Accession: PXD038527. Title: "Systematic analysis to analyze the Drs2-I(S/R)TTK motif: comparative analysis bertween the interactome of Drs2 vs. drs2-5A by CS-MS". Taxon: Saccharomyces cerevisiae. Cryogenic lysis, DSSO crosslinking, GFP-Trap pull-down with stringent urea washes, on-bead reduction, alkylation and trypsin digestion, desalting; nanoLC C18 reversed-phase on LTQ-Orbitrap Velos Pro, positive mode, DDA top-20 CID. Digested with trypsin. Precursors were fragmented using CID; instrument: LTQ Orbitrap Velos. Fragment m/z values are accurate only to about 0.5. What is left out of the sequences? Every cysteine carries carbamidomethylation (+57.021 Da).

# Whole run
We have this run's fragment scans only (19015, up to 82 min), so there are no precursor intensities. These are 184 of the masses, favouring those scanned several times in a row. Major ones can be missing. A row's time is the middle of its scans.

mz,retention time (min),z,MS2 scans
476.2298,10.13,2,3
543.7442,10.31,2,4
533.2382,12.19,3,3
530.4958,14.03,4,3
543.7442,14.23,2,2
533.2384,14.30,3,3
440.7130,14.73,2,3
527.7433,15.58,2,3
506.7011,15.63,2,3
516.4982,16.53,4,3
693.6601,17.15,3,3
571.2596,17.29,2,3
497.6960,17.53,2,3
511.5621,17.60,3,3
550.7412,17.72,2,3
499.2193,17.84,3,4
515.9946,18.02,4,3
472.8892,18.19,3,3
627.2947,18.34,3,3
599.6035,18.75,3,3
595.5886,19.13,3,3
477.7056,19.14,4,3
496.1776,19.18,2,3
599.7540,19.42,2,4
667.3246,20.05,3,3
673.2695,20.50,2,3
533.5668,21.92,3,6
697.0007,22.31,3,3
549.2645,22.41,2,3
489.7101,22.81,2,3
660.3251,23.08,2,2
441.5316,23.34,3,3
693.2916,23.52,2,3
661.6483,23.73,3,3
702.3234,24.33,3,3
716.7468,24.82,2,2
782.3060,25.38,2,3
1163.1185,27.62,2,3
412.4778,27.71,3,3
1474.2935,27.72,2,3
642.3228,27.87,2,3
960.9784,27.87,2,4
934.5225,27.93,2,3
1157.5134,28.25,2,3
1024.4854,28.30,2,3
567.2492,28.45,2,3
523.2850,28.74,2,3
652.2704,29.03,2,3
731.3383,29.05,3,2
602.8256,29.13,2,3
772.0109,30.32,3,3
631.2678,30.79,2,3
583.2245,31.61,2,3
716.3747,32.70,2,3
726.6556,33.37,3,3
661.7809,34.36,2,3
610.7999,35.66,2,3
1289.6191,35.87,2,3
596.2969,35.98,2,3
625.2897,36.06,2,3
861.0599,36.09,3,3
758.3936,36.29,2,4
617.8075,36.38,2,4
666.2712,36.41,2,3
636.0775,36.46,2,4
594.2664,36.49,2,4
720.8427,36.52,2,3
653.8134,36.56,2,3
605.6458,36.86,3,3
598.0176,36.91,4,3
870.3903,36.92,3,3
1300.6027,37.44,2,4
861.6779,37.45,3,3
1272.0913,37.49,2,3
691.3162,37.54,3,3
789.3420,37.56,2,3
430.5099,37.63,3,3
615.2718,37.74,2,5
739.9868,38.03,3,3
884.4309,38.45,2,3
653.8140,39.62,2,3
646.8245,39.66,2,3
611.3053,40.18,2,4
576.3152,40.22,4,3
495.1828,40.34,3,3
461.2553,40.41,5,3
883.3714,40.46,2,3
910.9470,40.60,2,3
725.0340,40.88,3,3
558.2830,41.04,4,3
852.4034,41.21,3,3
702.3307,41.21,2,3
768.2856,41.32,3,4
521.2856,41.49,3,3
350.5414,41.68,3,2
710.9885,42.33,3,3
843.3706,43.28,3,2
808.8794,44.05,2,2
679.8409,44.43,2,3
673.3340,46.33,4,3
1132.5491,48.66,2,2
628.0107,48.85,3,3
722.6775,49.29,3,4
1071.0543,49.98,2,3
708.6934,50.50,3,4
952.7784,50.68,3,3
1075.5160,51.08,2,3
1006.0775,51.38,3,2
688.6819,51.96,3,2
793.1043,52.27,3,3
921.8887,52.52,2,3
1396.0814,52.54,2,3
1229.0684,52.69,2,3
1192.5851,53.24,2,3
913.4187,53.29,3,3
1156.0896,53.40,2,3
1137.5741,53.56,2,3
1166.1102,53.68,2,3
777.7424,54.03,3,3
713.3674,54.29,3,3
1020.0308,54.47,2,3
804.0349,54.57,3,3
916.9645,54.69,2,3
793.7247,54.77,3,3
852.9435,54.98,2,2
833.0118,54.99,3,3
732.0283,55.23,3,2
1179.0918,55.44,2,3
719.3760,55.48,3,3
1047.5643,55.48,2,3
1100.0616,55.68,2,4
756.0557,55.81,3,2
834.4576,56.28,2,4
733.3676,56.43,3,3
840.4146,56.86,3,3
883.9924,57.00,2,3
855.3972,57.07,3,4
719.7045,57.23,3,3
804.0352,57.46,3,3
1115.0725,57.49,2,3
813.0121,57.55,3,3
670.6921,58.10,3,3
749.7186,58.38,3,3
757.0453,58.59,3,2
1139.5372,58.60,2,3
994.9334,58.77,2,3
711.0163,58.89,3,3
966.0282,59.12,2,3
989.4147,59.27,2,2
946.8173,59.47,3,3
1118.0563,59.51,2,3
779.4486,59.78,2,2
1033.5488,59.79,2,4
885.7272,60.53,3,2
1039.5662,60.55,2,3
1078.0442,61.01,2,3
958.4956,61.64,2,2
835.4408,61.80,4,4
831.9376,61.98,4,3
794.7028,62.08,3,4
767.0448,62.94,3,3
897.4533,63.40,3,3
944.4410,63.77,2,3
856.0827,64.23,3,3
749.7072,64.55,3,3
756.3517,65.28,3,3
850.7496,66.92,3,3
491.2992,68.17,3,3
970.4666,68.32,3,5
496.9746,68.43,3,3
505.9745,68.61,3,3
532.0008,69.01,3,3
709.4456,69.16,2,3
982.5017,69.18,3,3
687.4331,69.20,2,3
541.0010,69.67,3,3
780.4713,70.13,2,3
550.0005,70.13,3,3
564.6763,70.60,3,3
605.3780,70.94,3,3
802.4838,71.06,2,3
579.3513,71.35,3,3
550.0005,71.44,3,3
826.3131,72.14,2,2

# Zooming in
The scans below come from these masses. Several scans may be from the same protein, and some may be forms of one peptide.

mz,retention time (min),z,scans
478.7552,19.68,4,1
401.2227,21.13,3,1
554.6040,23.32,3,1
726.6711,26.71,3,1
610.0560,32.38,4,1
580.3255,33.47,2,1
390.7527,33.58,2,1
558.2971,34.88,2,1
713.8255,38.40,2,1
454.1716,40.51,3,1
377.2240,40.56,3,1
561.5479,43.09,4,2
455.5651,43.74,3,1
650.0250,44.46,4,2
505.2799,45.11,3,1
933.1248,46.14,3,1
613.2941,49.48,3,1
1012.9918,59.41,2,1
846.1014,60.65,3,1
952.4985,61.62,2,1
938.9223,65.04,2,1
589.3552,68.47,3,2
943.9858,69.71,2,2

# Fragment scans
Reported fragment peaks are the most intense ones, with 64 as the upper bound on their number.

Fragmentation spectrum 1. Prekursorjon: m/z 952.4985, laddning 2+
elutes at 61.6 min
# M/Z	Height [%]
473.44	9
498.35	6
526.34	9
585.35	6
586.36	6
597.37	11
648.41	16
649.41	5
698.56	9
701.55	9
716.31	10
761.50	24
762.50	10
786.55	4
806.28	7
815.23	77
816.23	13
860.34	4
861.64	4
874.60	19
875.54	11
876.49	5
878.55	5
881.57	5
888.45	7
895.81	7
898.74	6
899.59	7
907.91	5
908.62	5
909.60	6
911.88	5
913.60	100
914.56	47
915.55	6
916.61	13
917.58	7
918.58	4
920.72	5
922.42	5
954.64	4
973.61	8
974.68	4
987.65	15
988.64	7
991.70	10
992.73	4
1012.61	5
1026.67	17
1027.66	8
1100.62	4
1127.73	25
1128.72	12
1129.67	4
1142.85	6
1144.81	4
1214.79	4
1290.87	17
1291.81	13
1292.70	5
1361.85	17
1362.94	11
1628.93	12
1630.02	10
Potential peptides:
  QFPGIAYTIPDLDAQVR (confidence 99%)
From: Flavin carrier protein 2 (FLC2, P39719)
Peak assignments:
y4 473.44
b5-NH3 526.34
b6-NH3 597.37
y6 701.55
y15²⁺ 815.23
b8-NH3 861.64
b8 878.55
y8 913.60
y8+i 914.56
b9-H2O 973.61
b9 991.70
b9+i 992.73
y9 1026.67
y9+i 1027.66
y10 1127.73
y10+i 1128.72
y11 1290.87
y11+i 1291.81
y12 1361.85
y12+i 1362.94
y15 1628.93
y15+i 1630.02

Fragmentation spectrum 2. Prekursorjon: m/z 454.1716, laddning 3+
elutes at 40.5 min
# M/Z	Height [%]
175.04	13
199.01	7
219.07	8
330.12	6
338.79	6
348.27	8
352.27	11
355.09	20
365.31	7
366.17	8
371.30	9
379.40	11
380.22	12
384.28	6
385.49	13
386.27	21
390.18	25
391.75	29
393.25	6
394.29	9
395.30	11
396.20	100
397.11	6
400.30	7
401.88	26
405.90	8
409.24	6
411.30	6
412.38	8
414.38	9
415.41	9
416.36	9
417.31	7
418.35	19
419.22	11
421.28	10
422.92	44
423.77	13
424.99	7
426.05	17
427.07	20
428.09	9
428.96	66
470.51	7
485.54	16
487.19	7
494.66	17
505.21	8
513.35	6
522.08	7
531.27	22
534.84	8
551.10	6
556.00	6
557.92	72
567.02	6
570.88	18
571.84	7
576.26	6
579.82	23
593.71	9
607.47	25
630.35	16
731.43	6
Potential peptides: no peptide assigned

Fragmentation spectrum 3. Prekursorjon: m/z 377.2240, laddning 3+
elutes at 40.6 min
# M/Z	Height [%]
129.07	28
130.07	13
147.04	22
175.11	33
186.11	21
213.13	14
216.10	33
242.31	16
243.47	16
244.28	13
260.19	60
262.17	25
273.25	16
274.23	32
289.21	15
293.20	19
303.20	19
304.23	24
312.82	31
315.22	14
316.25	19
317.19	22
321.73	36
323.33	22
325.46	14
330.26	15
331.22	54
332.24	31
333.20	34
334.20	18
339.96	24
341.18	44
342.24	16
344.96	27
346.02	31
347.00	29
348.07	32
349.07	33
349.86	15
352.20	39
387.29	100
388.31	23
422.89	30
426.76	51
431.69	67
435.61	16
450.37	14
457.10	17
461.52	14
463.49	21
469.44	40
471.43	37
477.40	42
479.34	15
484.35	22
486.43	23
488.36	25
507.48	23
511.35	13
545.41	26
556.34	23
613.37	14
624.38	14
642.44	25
Potential peptides:
  VRIDTGLDLK (confidence 99%)
From: Monoglyceride lipase (YJU3, P28321)
Peak assignments:
y1-H2O or b2²⁺ 129.07
y1 147.04
y2 260.19
y5²⁺ 273.25
b5²⁺ 293.20
b6²⁺ 321.73
a3 341.18
b4 484.35
y4 488.36
y5 545.41
b6 642.44

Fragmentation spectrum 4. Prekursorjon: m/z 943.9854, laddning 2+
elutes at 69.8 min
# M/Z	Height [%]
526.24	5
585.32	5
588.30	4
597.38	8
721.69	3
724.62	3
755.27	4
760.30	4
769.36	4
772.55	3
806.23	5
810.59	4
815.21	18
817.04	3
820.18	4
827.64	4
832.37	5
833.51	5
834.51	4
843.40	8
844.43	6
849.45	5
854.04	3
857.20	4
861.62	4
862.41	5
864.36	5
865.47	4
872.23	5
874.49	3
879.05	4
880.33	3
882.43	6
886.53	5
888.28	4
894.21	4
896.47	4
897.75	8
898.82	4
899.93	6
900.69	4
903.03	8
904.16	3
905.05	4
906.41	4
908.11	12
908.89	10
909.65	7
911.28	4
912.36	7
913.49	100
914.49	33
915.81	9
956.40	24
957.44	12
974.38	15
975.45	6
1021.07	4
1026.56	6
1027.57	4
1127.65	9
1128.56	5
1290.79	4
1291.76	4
Relative to scan 1, this peptide measures about 17.03 Da lighter. The peaks in common include that scan's y8, y9, y10 and y15²⁺. Shifted by that mass: that scan's b9 to 974.38.
Potential peptides:
  [Gln->pyro-Glu]-QFPGIAYTIPDLDAQVR (confidence 99%)
From: Flavin carrier protein 2 (FLC2, P39719)
Peak assignments:
b5 526.24
y5 588.30
b6 597.38
b7 760.30
y15²⁺ 815.21
b8-H2O 843.40
y8-NH3 896.47
y8 913.49
y8+i 914.49
b9-H2O 956.40
b9 974.38
b9+i 975.45
y9 1026.56
y9+i 1027.57
y10 1127.65
y10+i 1128.56

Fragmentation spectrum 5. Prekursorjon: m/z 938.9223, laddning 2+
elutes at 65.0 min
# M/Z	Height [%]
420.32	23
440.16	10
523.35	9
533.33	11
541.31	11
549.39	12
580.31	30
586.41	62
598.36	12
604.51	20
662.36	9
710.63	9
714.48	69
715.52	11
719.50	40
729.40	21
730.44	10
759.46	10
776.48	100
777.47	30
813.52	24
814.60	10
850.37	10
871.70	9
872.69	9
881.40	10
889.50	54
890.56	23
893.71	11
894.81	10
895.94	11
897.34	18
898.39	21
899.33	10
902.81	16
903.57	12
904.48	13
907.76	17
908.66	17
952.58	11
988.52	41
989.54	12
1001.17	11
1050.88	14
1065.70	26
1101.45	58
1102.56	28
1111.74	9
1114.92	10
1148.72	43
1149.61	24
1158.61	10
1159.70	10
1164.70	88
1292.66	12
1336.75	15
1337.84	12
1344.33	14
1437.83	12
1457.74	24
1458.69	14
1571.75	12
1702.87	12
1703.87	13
Potential peptides:
  [Gln->pyro-Glu]-QNDVTGMCVIGDALNMR (confidence 99%)
From: Squalene epoxidase ERG1 (ERG1, P32476)
Peak assignments:
y3 420.32
b4 440.16
b5-H2O 523.35
y4 533.33
b5 541.31
b6-H2O 580.31
y5-H2O 586.41
b6 598.36
y5 604.51
y6 719.50
b7 729.40
b7+i 730.44
y7-NH3 759.46
y7 776.48
y7+i 777.47
y8 889.50
y8+i 890.56
b9 or y9 988.52
b10 1101.45
b10+i 1102.56
y10 1148.72
y10+i 1149.61
b11 1158.61
y12 1336.75
y12+i 1337.84
y13 1437.83
b14 1457.74
b14+i 1458.69
b15 1571.75
b16 1702.87
b16+i 1703.87

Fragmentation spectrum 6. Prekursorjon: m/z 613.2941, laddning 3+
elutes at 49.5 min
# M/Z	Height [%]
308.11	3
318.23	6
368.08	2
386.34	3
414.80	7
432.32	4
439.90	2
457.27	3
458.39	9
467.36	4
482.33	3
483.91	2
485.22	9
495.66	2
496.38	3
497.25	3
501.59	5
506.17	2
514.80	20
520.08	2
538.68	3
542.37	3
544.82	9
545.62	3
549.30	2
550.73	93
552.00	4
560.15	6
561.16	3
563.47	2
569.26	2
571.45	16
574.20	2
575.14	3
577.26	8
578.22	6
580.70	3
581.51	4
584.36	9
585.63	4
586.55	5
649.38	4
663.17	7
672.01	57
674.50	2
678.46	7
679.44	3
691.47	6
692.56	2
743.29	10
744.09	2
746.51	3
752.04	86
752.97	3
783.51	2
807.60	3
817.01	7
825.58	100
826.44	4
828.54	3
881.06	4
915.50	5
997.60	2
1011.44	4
Potential peptides:
  STFCNSIISHMQTVGR (confidence 99%)
From: GPN-loop GTPase 3 (GPN3, Q06543)
Peak assignments:
b3-H2O 318.23
y4 432.32
y8²⁺ 458.39
y9²⁺ 514.80
y5-H2O 542.37
y14-H2O³⁺ 544.82
y14³⁺ 550.73
y10²⁺ 571.45
y15³⁺ 584.36
y12²⁺ 672.01
y6 691.47
y6+i 692.56
y13-H2O²⁺ or y13-NH3²⁺ 743.29
y13²⁺ 752.04
y14²⁺ 825.58
y7 828.54
y8 915.50

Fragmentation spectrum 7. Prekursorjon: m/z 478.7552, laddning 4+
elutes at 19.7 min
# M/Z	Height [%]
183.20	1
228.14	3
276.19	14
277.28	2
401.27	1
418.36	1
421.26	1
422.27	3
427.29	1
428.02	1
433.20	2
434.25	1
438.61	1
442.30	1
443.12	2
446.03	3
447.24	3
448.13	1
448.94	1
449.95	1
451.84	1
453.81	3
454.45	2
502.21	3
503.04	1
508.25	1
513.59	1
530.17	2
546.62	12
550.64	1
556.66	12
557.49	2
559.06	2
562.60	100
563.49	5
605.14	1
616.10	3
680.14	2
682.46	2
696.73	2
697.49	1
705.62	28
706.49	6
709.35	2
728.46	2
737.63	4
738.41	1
Potential peptides:
  VKPNN[Deamidated]KNISSNRPADTR (confidence 40%)
  VKPNNKN[Deamidated]ISSNRPADTR (confidence 30%)
  VKPNNKNISSN[Deamidated]RPADTR (confidence 15%)
  VKPN[Deamidated]NKNISSNRPADTR (confidence 10%)
The doubt is over which residue is modified.
From: Cap-associated protein CAF20 (CAF20, P12962)
Peak assignments for the leading candidate:
b2 228.14
y2 276.19
b4-NH3 422.27
y12³⁺ 453.81
y9²⁺ 502.21
b15³⁺ 546.62
y15-H2O³⁺ or y15-NH3³⁺ 556.66
y15³⁺ 562.60
y11²⁺ 616.10
y12²⁺ 680.14
y13²⁺ 737.63

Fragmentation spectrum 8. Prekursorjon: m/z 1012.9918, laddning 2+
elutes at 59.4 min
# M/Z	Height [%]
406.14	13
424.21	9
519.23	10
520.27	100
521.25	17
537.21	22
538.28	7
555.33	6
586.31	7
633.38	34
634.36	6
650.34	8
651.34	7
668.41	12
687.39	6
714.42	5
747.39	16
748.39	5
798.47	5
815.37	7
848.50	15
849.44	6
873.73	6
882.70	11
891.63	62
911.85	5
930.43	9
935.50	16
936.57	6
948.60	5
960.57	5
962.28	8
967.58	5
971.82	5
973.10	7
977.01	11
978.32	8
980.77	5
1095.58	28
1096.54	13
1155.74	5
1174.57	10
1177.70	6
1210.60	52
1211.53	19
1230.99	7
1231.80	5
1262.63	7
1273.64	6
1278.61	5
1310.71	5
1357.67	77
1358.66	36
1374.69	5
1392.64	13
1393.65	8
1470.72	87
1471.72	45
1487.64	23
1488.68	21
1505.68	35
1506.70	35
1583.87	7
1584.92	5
Potential peptides:
  ENPTIIFDCSTNLPTFR (confidence 99%)
From: Vacuolar protein sorting-associated protein 17 (VPS17, P32913)
Peak assignments:
y3-NH3 406.14
b4-H2O 424.21
y4 520.27
y4+i 521.25
b5-H2O 537.21
b5 555.33
y5 633.38
y5+i 634.36
b6-H2O 650.34
b6 668.41
y6 747.39
y6+i 748.39
b7-NH3 798.47
b7 815.37
y7 848.50
y7+i 849.44
y15-H2O²⁺ 882.70
y15²⁺ 891.63
b8 930.43
y8 935.50
y8+i 936.57
y16²⁺ 948.60
y9 1095.58
y9+i 1096.54
y10 1210.60
y10+i 1211.53
b11 1278.61
y11 1357.67
y11+i 1358.66
b12-H2O 1374.69
b12 1392.64
b12+i 1393.65
y12 1470.72
y12+i 1471.72
b13-H2O 1487.64
b13 1505.68
b13+i 1506.70
y13 1583.87
y13+i 1584.92

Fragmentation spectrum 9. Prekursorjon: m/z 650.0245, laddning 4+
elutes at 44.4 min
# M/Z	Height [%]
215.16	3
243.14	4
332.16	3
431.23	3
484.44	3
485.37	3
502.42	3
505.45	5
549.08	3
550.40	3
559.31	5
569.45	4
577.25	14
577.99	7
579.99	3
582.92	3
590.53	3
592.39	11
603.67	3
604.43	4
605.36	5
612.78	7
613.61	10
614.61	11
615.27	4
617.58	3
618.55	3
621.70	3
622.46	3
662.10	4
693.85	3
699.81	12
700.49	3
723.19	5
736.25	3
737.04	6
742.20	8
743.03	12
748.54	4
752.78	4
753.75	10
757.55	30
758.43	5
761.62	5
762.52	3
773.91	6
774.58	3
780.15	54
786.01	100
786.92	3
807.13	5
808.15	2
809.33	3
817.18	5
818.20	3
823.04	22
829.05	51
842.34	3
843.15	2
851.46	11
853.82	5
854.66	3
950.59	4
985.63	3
Potential peptides: unidentified

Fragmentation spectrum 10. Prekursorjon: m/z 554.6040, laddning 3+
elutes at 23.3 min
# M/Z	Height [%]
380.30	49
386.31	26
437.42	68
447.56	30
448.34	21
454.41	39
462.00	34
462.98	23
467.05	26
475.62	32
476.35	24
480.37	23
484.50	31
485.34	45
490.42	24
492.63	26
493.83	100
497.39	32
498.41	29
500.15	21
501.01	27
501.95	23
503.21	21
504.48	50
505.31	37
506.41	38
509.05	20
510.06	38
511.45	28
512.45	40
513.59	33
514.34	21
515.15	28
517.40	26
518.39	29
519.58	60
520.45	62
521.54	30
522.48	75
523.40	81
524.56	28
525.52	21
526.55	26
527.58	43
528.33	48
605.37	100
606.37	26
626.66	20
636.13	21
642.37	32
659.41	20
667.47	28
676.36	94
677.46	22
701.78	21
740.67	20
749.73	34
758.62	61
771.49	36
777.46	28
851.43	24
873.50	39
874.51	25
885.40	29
Potential peptides:
  KNIGDNENTATEVEK (confidence 99%)
From: S-adenosyl-L-methionine-dependent tRNA 4-demethylwyosine synthase (TYW1, Q08960)
Peak assignments:
b7²⁺ 386.31
b9²⁺ 493.83
b5 528.33
y5 605.37
y5+i 606.37
b6 642.37
y6-NH3 659.41
y6 676.36
y6+i 677.46
b14²⁺ 758.62
b7 771.49
y7 777.46
b8 885.40

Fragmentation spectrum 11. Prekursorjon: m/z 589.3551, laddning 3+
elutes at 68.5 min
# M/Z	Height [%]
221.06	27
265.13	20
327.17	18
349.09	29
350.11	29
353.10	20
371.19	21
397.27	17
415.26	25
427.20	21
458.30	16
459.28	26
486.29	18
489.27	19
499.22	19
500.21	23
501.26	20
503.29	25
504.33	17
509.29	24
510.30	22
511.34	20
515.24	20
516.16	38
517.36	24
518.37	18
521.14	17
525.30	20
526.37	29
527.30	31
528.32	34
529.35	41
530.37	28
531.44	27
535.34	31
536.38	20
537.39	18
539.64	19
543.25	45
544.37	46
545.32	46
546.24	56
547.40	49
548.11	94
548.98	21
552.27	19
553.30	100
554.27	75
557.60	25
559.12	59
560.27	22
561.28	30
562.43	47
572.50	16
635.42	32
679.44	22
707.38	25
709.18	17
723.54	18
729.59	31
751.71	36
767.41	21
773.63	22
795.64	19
Potential peptides: none found

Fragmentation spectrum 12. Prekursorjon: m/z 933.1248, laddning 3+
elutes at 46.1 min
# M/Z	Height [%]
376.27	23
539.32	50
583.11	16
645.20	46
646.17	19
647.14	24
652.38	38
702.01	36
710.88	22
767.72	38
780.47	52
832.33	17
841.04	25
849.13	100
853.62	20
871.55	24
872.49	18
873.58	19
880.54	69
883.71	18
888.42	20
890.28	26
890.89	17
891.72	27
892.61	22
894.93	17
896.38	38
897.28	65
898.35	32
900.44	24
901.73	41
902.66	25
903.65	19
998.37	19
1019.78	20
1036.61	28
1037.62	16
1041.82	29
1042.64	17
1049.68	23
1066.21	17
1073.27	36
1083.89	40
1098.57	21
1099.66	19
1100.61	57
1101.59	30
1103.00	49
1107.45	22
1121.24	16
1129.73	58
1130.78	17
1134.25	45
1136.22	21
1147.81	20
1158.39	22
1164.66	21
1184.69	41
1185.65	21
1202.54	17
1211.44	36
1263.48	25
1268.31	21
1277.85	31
Potential peptides:
  NNSLTTQNNIYLQQQQQQLYNSR with an M+1 precursor (confidence 90%)
From: Protein SKG6 (SKG6, P32900)
Peak assignments:
y3 376.27
y4 539.32
y5 652.38
y11²⁺ 710.88
y12²⁺ 767.72
y6 780.47
y13²⁺ 849.13
b8 873.58
y16²⁺ 1019.78
y8 1036.61
y8+i 1037.62
b18²⁺ 1073.27
y17²⁺ 1083.89
b10 1100.61
b10+i 1101.59
b19²⁺ 1129.73
y18²⁺ 1134.25
y9 1164.66
y19²⁺ 1184.69
b20²⁺ 1211.44
b21²⁺ 1268.31

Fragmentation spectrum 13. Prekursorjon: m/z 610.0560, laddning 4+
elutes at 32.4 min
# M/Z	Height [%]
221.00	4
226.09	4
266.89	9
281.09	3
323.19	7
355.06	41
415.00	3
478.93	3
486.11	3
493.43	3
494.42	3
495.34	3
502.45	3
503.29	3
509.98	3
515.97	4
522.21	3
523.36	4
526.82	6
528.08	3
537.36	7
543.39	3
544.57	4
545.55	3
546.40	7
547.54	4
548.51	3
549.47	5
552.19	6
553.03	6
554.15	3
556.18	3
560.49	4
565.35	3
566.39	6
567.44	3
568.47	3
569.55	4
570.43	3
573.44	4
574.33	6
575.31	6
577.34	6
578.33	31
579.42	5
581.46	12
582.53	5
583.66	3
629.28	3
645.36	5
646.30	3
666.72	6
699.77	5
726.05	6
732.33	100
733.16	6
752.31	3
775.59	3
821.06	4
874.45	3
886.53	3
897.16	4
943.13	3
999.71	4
Potential peptides:
  DKPVIIMHGQDDTINDPKGSEK (confidence 99%)
From: Monoglyceride lipase (YJU3, P28321)
Peak assignments:
y6 645.36
y6+i 646.30
y20³⁺ 732.33
y8 874.45

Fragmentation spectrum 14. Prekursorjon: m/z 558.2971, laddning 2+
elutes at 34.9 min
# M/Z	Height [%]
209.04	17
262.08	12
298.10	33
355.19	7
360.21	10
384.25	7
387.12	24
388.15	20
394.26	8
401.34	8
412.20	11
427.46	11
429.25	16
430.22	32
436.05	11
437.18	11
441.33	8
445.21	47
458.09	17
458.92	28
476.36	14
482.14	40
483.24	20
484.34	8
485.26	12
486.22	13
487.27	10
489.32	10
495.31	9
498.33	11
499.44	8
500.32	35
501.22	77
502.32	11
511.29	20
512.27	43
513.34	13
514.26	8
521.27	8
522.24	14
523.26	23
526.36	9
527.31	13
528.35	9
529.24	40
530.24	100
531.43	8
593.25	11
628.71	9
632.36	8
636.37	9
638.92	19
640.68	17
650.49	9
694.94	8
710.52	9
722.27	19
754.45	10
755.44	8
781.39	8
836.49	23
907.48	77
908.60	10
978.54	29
Potential peptides:
  HAASLLGMSTK (confidence 99%)
From: Vacuolar protein sorting-associated protein 17 (VPS17, P32913)
Peak assignments:
b2 209.04
b3-H2O or y5²⁺ 262.08
y5 523.26
b6 593.25
b7-H2O 632.36
y6 636.37
b7 650.49
b8 781.39
y8 836.49
y9 907.48
y9+i 908.60
y10 978.54

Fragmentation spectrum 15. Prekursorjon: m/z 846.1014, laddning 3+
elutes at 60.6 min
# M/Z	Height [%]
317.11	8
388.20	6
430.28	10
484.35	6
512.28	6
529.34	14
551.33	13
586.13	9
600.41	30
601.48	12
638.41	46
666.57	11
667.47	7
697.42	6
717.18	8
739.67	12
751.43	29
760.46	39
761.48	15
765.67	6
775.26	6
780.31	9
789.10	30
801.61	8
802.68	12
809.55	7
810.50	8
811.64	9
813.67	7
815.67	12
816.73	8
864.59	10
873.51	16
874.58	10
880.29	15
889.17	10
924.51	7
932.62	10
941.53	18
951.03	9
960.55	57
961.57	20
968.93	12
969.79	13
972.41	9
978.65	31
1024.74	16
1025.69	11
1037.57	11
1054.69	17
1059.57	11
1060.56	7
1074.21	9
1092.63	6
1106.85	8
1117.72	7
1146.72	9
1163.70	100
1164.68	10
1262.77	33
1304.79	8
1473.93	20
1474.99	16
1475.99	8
Potential peptides:
  VLDKTFDLCSLGQVSLCPLSAGR (confidence 90%)
From: Flavin carrier protein 2 (FLC2, P39719)
Peak assignments:
a5 529.34
y6 600.41
y6+i 601.48
b12-H2O²⁺ 666.57
b13²⁺ 739.67
y7 760.46
y7+i 761.48
b14²⁺ 789.10
b7-H2O 801.61
y8 873.51
y8+i 874.58
b16-H2O²⁺ 880.29
b16²⁺ 889.17
b8 932.62
y9 960.55
y9+i 961.57
b17²⁺ 968.93
y10 1059.57
y10+i 1060.56
b19²⁺ 1074.21
b9 1092.63
b20²⁺ 1117.72

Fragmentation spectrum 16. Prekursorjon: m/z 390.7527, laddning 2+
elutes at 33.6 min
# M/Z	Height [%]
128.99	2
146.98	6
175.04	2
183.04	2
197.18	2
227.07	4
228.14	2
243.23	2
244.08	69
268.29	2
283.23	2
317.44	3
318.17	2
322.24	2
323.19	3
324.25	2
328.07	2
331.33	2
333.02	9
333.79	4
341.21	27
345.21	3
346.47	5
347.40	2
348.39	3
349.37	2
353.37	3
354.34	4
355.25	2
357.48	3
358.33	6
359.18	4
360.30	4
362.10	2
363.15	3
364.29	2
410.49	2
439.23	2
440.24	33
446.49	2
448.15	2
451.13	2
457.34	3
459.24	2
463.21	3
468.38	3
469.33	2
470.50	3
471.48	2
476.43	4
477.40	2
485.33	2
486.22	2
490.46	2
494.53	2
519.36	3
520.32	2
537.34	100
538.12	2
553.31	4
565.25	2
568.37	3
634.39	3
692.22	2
Potential peptides:
  QVIPVPK (confidence 90%)
From: CWF19-like protein DRN1 (DRN1, P53255)
Peak assignments:
y1 146.98
y2-NH3 227.07
y2 244.08
b3-H2O 323.19
b3 341.21
y4 440.24
b5-H2O 519.36
b5 537.34
y5 553.31
b6 634.39

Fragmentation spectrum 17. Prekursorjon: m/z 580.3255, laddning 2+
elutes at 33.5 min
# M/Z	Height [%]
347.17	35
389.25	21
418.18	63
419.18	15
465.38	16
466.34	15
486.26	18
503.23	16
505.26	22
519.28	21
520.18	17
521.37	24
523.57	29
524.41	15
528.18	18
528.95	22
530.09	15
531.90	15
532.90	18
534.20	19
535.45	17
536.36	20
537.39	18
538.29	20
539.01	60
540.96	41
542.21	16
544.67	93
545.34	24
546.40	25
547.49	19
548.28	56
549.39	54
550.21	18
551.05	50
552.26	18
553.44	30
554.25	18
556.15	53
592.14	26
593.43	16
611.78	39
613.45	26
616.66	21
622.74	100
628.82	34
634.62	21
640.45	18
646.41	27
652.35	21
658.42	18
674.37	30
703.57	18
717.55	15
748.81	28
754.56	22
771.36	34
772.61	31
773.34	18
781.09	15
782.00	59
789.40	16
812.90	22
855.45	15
Potential peptides:
  TLRDVGELTR (confidence 90%)
From: Dolichyl-diphosphooligosaccharide--protein glycosyltransferase subunit STT3 (STT3, P39007)
Peak assignments:
y3 389.25
b4 486.26
y6 674.37
b7 771.36
y7 789.40

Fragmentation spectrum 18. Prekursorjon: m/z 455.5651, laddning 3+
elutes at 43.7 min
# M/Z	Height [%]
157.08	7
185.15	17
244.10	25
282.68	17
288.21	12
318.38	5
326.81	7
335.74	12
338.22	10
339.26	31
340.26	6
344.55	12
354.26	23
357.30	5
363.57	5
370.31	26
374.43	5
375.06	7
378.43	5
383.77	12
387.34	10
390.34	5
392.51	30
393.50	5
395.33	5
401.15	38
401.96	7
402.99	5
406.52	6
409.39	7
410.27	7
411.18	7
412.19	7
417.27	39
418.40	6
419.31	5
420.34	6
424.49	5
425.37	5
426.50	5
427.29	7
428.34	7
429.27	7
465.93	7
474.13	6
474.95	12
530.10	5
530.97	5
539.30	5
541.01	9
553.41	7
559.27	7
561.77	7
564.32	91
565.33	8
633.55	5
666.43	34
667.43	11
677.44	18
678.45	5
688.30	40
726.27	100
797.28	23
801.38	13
Potential peptides:
  NKNDSELFELR (confidence 99%)
From: Flavin carrier protein 2 (FLC2, P39719)
Peak assignments:
y1-H2O 157.08
y4²⁺ 282.68
y2 288.21
b6-H2O²⁺ 335.74
y5²⁺ 339.26
b6²⁺ 344.55
b3 357.30
b7²⁺ 401.15
y3 417.27
y3+i 418.40
b8²⁺ 474.95
b9²⁺ 539.30
b5 559.27
y9²⁺ 561.77
y4 564.32
y4+i 565.33
y5 677.44
y5+i 678.45
b6 688.30
b7 801.38

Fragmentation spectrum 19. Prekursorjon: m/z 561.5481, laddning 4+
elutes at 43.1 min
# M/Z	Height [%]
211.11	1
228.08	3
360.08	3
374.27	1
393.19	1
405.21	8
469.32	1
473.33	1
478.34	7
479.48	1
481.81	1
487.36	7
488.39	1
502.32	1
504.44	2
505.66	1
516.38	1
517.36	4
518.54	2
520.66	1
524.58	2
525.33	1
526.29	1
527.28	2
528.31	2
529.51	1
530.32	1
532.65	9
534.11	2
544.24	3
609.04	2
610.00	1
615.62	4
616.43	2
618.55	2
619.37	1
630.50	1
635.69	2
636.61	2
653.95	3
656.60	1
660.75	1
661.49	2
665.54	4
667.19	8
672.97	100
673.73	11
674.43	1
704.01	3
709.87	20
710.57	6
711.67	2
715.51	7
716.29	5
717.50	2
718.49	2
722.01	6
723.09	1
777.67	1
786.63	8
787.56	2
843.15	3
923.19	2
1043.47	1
Potential peptides:
  VQGNCIEILKDEKNEVVGAK (confidence 99%)
From: Squalene epoxidase ERG1 (ERG1, P32476)
Peak assignments:
b2 228.08
y9²⁺ 487.36
y11²⁺ 609.04
y12²⁺ 665.54
y18³⁺ 672.97
y19³⁺ 715.51
y13²⁺ 722.01
y14²⁺ 786.63
y15²⁺ 843.15
y16²⁺ 923.19

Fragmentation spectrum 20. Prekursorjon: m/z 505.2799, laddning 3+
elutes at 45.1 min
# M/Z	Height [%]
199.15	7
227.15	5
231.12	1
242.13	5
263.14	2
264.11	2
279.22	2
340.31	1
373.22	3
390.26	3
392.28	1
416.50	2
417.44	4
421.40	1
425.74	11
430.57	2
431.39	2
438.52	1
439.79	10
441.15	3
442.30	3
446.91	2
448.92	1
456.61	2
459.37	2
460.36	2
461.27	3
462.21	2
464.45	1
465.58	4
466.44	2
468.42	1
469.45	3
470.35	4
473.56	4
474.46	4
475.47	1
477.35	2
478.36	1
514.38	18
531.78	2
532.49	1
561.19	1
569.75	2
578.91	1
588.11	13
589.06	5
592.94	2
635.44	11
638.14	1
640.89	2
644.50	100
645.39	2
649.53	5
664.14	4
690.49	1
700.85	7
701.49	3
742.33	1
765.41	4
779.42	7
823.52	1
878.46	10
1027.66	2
Potential peptides:
  IILFPHTTEEVSK (confidence 95%)
From: D-lactate dehydrogenase [cytochrome] 1, mitochondrial (DLD1, P32891)
Peak assignments:
a2 199.15
b2 227.15
b4-H2O 469.45
y9²⁺ 514.38
y10²⁺ 588.11
y11-H2O²⁺ 635.44
y11²⁺ 644.50
y12²⁺ 700.85

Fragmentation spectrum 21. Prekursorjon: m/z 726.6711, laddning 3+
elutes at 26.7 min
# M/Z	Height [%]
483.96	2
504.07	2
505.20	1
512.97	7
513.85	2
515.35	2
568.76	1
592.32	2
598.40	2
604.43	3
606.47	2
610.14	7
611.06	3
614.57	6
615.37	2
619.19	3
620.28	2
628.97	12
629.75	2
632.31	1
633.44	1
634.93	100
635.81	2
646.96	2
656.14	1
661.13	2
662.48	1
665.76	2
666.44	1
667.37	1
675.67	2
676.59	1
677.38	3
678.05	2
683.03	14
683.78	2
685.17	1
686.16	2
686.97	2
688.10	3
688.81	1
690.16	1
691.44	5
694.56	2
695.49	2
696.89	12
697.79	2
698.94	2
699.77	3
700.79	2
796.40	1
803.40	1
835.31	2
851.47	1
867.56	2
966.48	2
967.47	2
Potential peptides: none found

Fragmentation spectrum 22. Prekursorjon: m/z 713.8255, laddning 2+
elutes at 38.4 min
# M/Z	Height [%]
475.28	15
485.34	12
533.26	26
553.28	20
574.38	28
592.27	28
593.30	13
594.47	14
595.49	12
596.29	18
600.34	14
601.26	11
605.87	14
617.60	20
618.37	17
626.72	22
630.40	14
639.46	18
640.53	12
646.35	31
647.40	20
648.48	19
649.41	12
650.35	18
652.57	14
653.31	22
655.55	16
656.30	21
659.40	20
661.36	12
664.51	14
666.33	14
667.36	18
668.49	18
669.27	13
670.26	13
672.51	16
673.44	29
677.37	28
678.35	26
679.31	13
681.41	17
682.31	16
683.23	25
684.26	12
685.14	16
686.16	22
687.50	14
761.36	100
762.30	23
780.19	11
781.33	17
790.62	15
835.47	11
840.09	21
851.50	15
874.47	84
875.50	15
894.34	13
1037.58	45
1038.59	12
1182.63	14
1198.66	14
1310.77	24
Potential peptides:
  SSSQYIDLNDER (confidence 99%)
From: Calcium-channel protein CCH1 (CCH1, P50077)
Peak assignments:
y4 533.26
b5 553.28
y5 646.35
b6 666.33
y6 761.36
y6+i 762.30
b7 781.33
y7 874.47
y7+i 875.50
y8 1037.58
y8+i 1038.59

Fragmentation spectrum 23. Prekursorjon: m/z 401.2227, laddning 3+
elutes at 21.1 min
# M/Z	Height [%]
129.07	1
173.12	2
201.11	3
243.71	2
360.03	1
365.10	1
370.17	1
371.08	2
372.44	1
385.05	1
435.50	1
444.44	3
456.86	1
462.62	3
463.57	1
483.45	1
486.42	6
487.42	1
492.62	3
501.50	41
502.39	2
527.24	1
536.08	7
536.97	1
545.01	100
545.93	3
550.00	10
Potential peptides:
  ISNEGSKPTIR (confidence 98%)
From: Putative protease AXL1 (AXL1, P40851)
Peak assignments:
b2 201.11
y4 486.42
y4+i 487.42
y9-H2O²⁺ 492.62
y9²⁺ or b5 501.50
y10-H2O²⁺ 536.08
y10²⁺ 545.01

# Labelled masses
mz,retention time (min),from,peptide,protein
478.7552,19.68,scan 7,VKPNN[Deamidated]KNISSNRPADTR (site uncertain),CAF20
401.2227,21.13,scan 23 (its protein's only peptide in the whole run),ISNEGSKPTIR,AXL1 (rests on one peptide)
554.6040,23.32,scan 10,KNIGDNENTATEVEK,TYW1
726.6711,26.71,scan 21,no label,-
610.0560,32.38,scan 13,DKPVIIMHGQDDTINDPKGSEK,YJU3
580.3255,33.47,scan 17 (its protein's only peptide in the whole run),TLRDVGELTR,STT3 (rests on one peptide)
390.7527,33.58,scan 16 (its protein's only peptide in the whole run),QVIPVPK,DRN1 (rests on one peptide)
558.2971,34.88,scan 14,HAASLLGMSTK,VPS17
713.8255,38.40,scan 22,SSSQYIDLNDER,CCH1
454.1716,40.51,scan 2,no label,-
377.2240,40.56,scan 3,VRIDTGLDLK,YJU3
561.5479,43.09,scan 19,VQGNCIEILKDEKNEVVGAK,ERG1
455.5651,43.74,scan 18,NKNDSELFELR,FLC2
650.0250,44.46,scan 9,no label,-
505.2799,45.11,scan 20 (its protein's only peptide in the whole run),IILFPHTTEEVSK,DLD1 (rests on one peptide)
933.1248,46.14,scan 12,NNSLTTQNNIYLQQQQQQLYNSR with an M+1 precursor,SKG6
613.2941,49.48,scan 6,STFCNSIISHMQTVGR,GPN3
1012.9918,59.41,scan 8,ENPTIIFDCSTNLPTFR,VPS17
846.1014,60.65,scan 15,VLDKTFDLCSLGQVSLCPLSAGR,FLC2
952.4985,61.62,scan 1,QFPGIAYTIPDLDAQVR,FLC2
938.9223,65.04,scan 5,[Gln->pyro-Glu]-QNDVTGMCVIGDALNMR,ERG1
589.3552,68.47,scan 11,no label,-
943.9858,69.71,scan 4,[Gln->pyro-Glu]-QFPGIAYTIPDLDAQVR,FLC2

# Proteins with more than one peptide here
- Scans 1, 4, 15 and 18: 3 peptides of Flavin carrier protein 2 (FLC2, P39719). These scans cover residues 95-117, 133-149 and 639-649 of its 783 residues.
- Scans 3 and 13: 2 peptides of Monoglyceride lipase (YJU3, P28321). These scans cover residues 178-187 and 240-261 of its 313 residues.
- Scans 5 and 19: 2 peptides of Squalene epoxidase ERG1 (ERG1, P32476). These scans cover residues 170-189 and 324-340 of its 496 residues.
- Scans 8 and 14: 2 peptides of Vacuolar protein sorting-associated protein 17 (VPS17, P32913). These scans cover residues 126-142 and 541-551 of its 551 residues.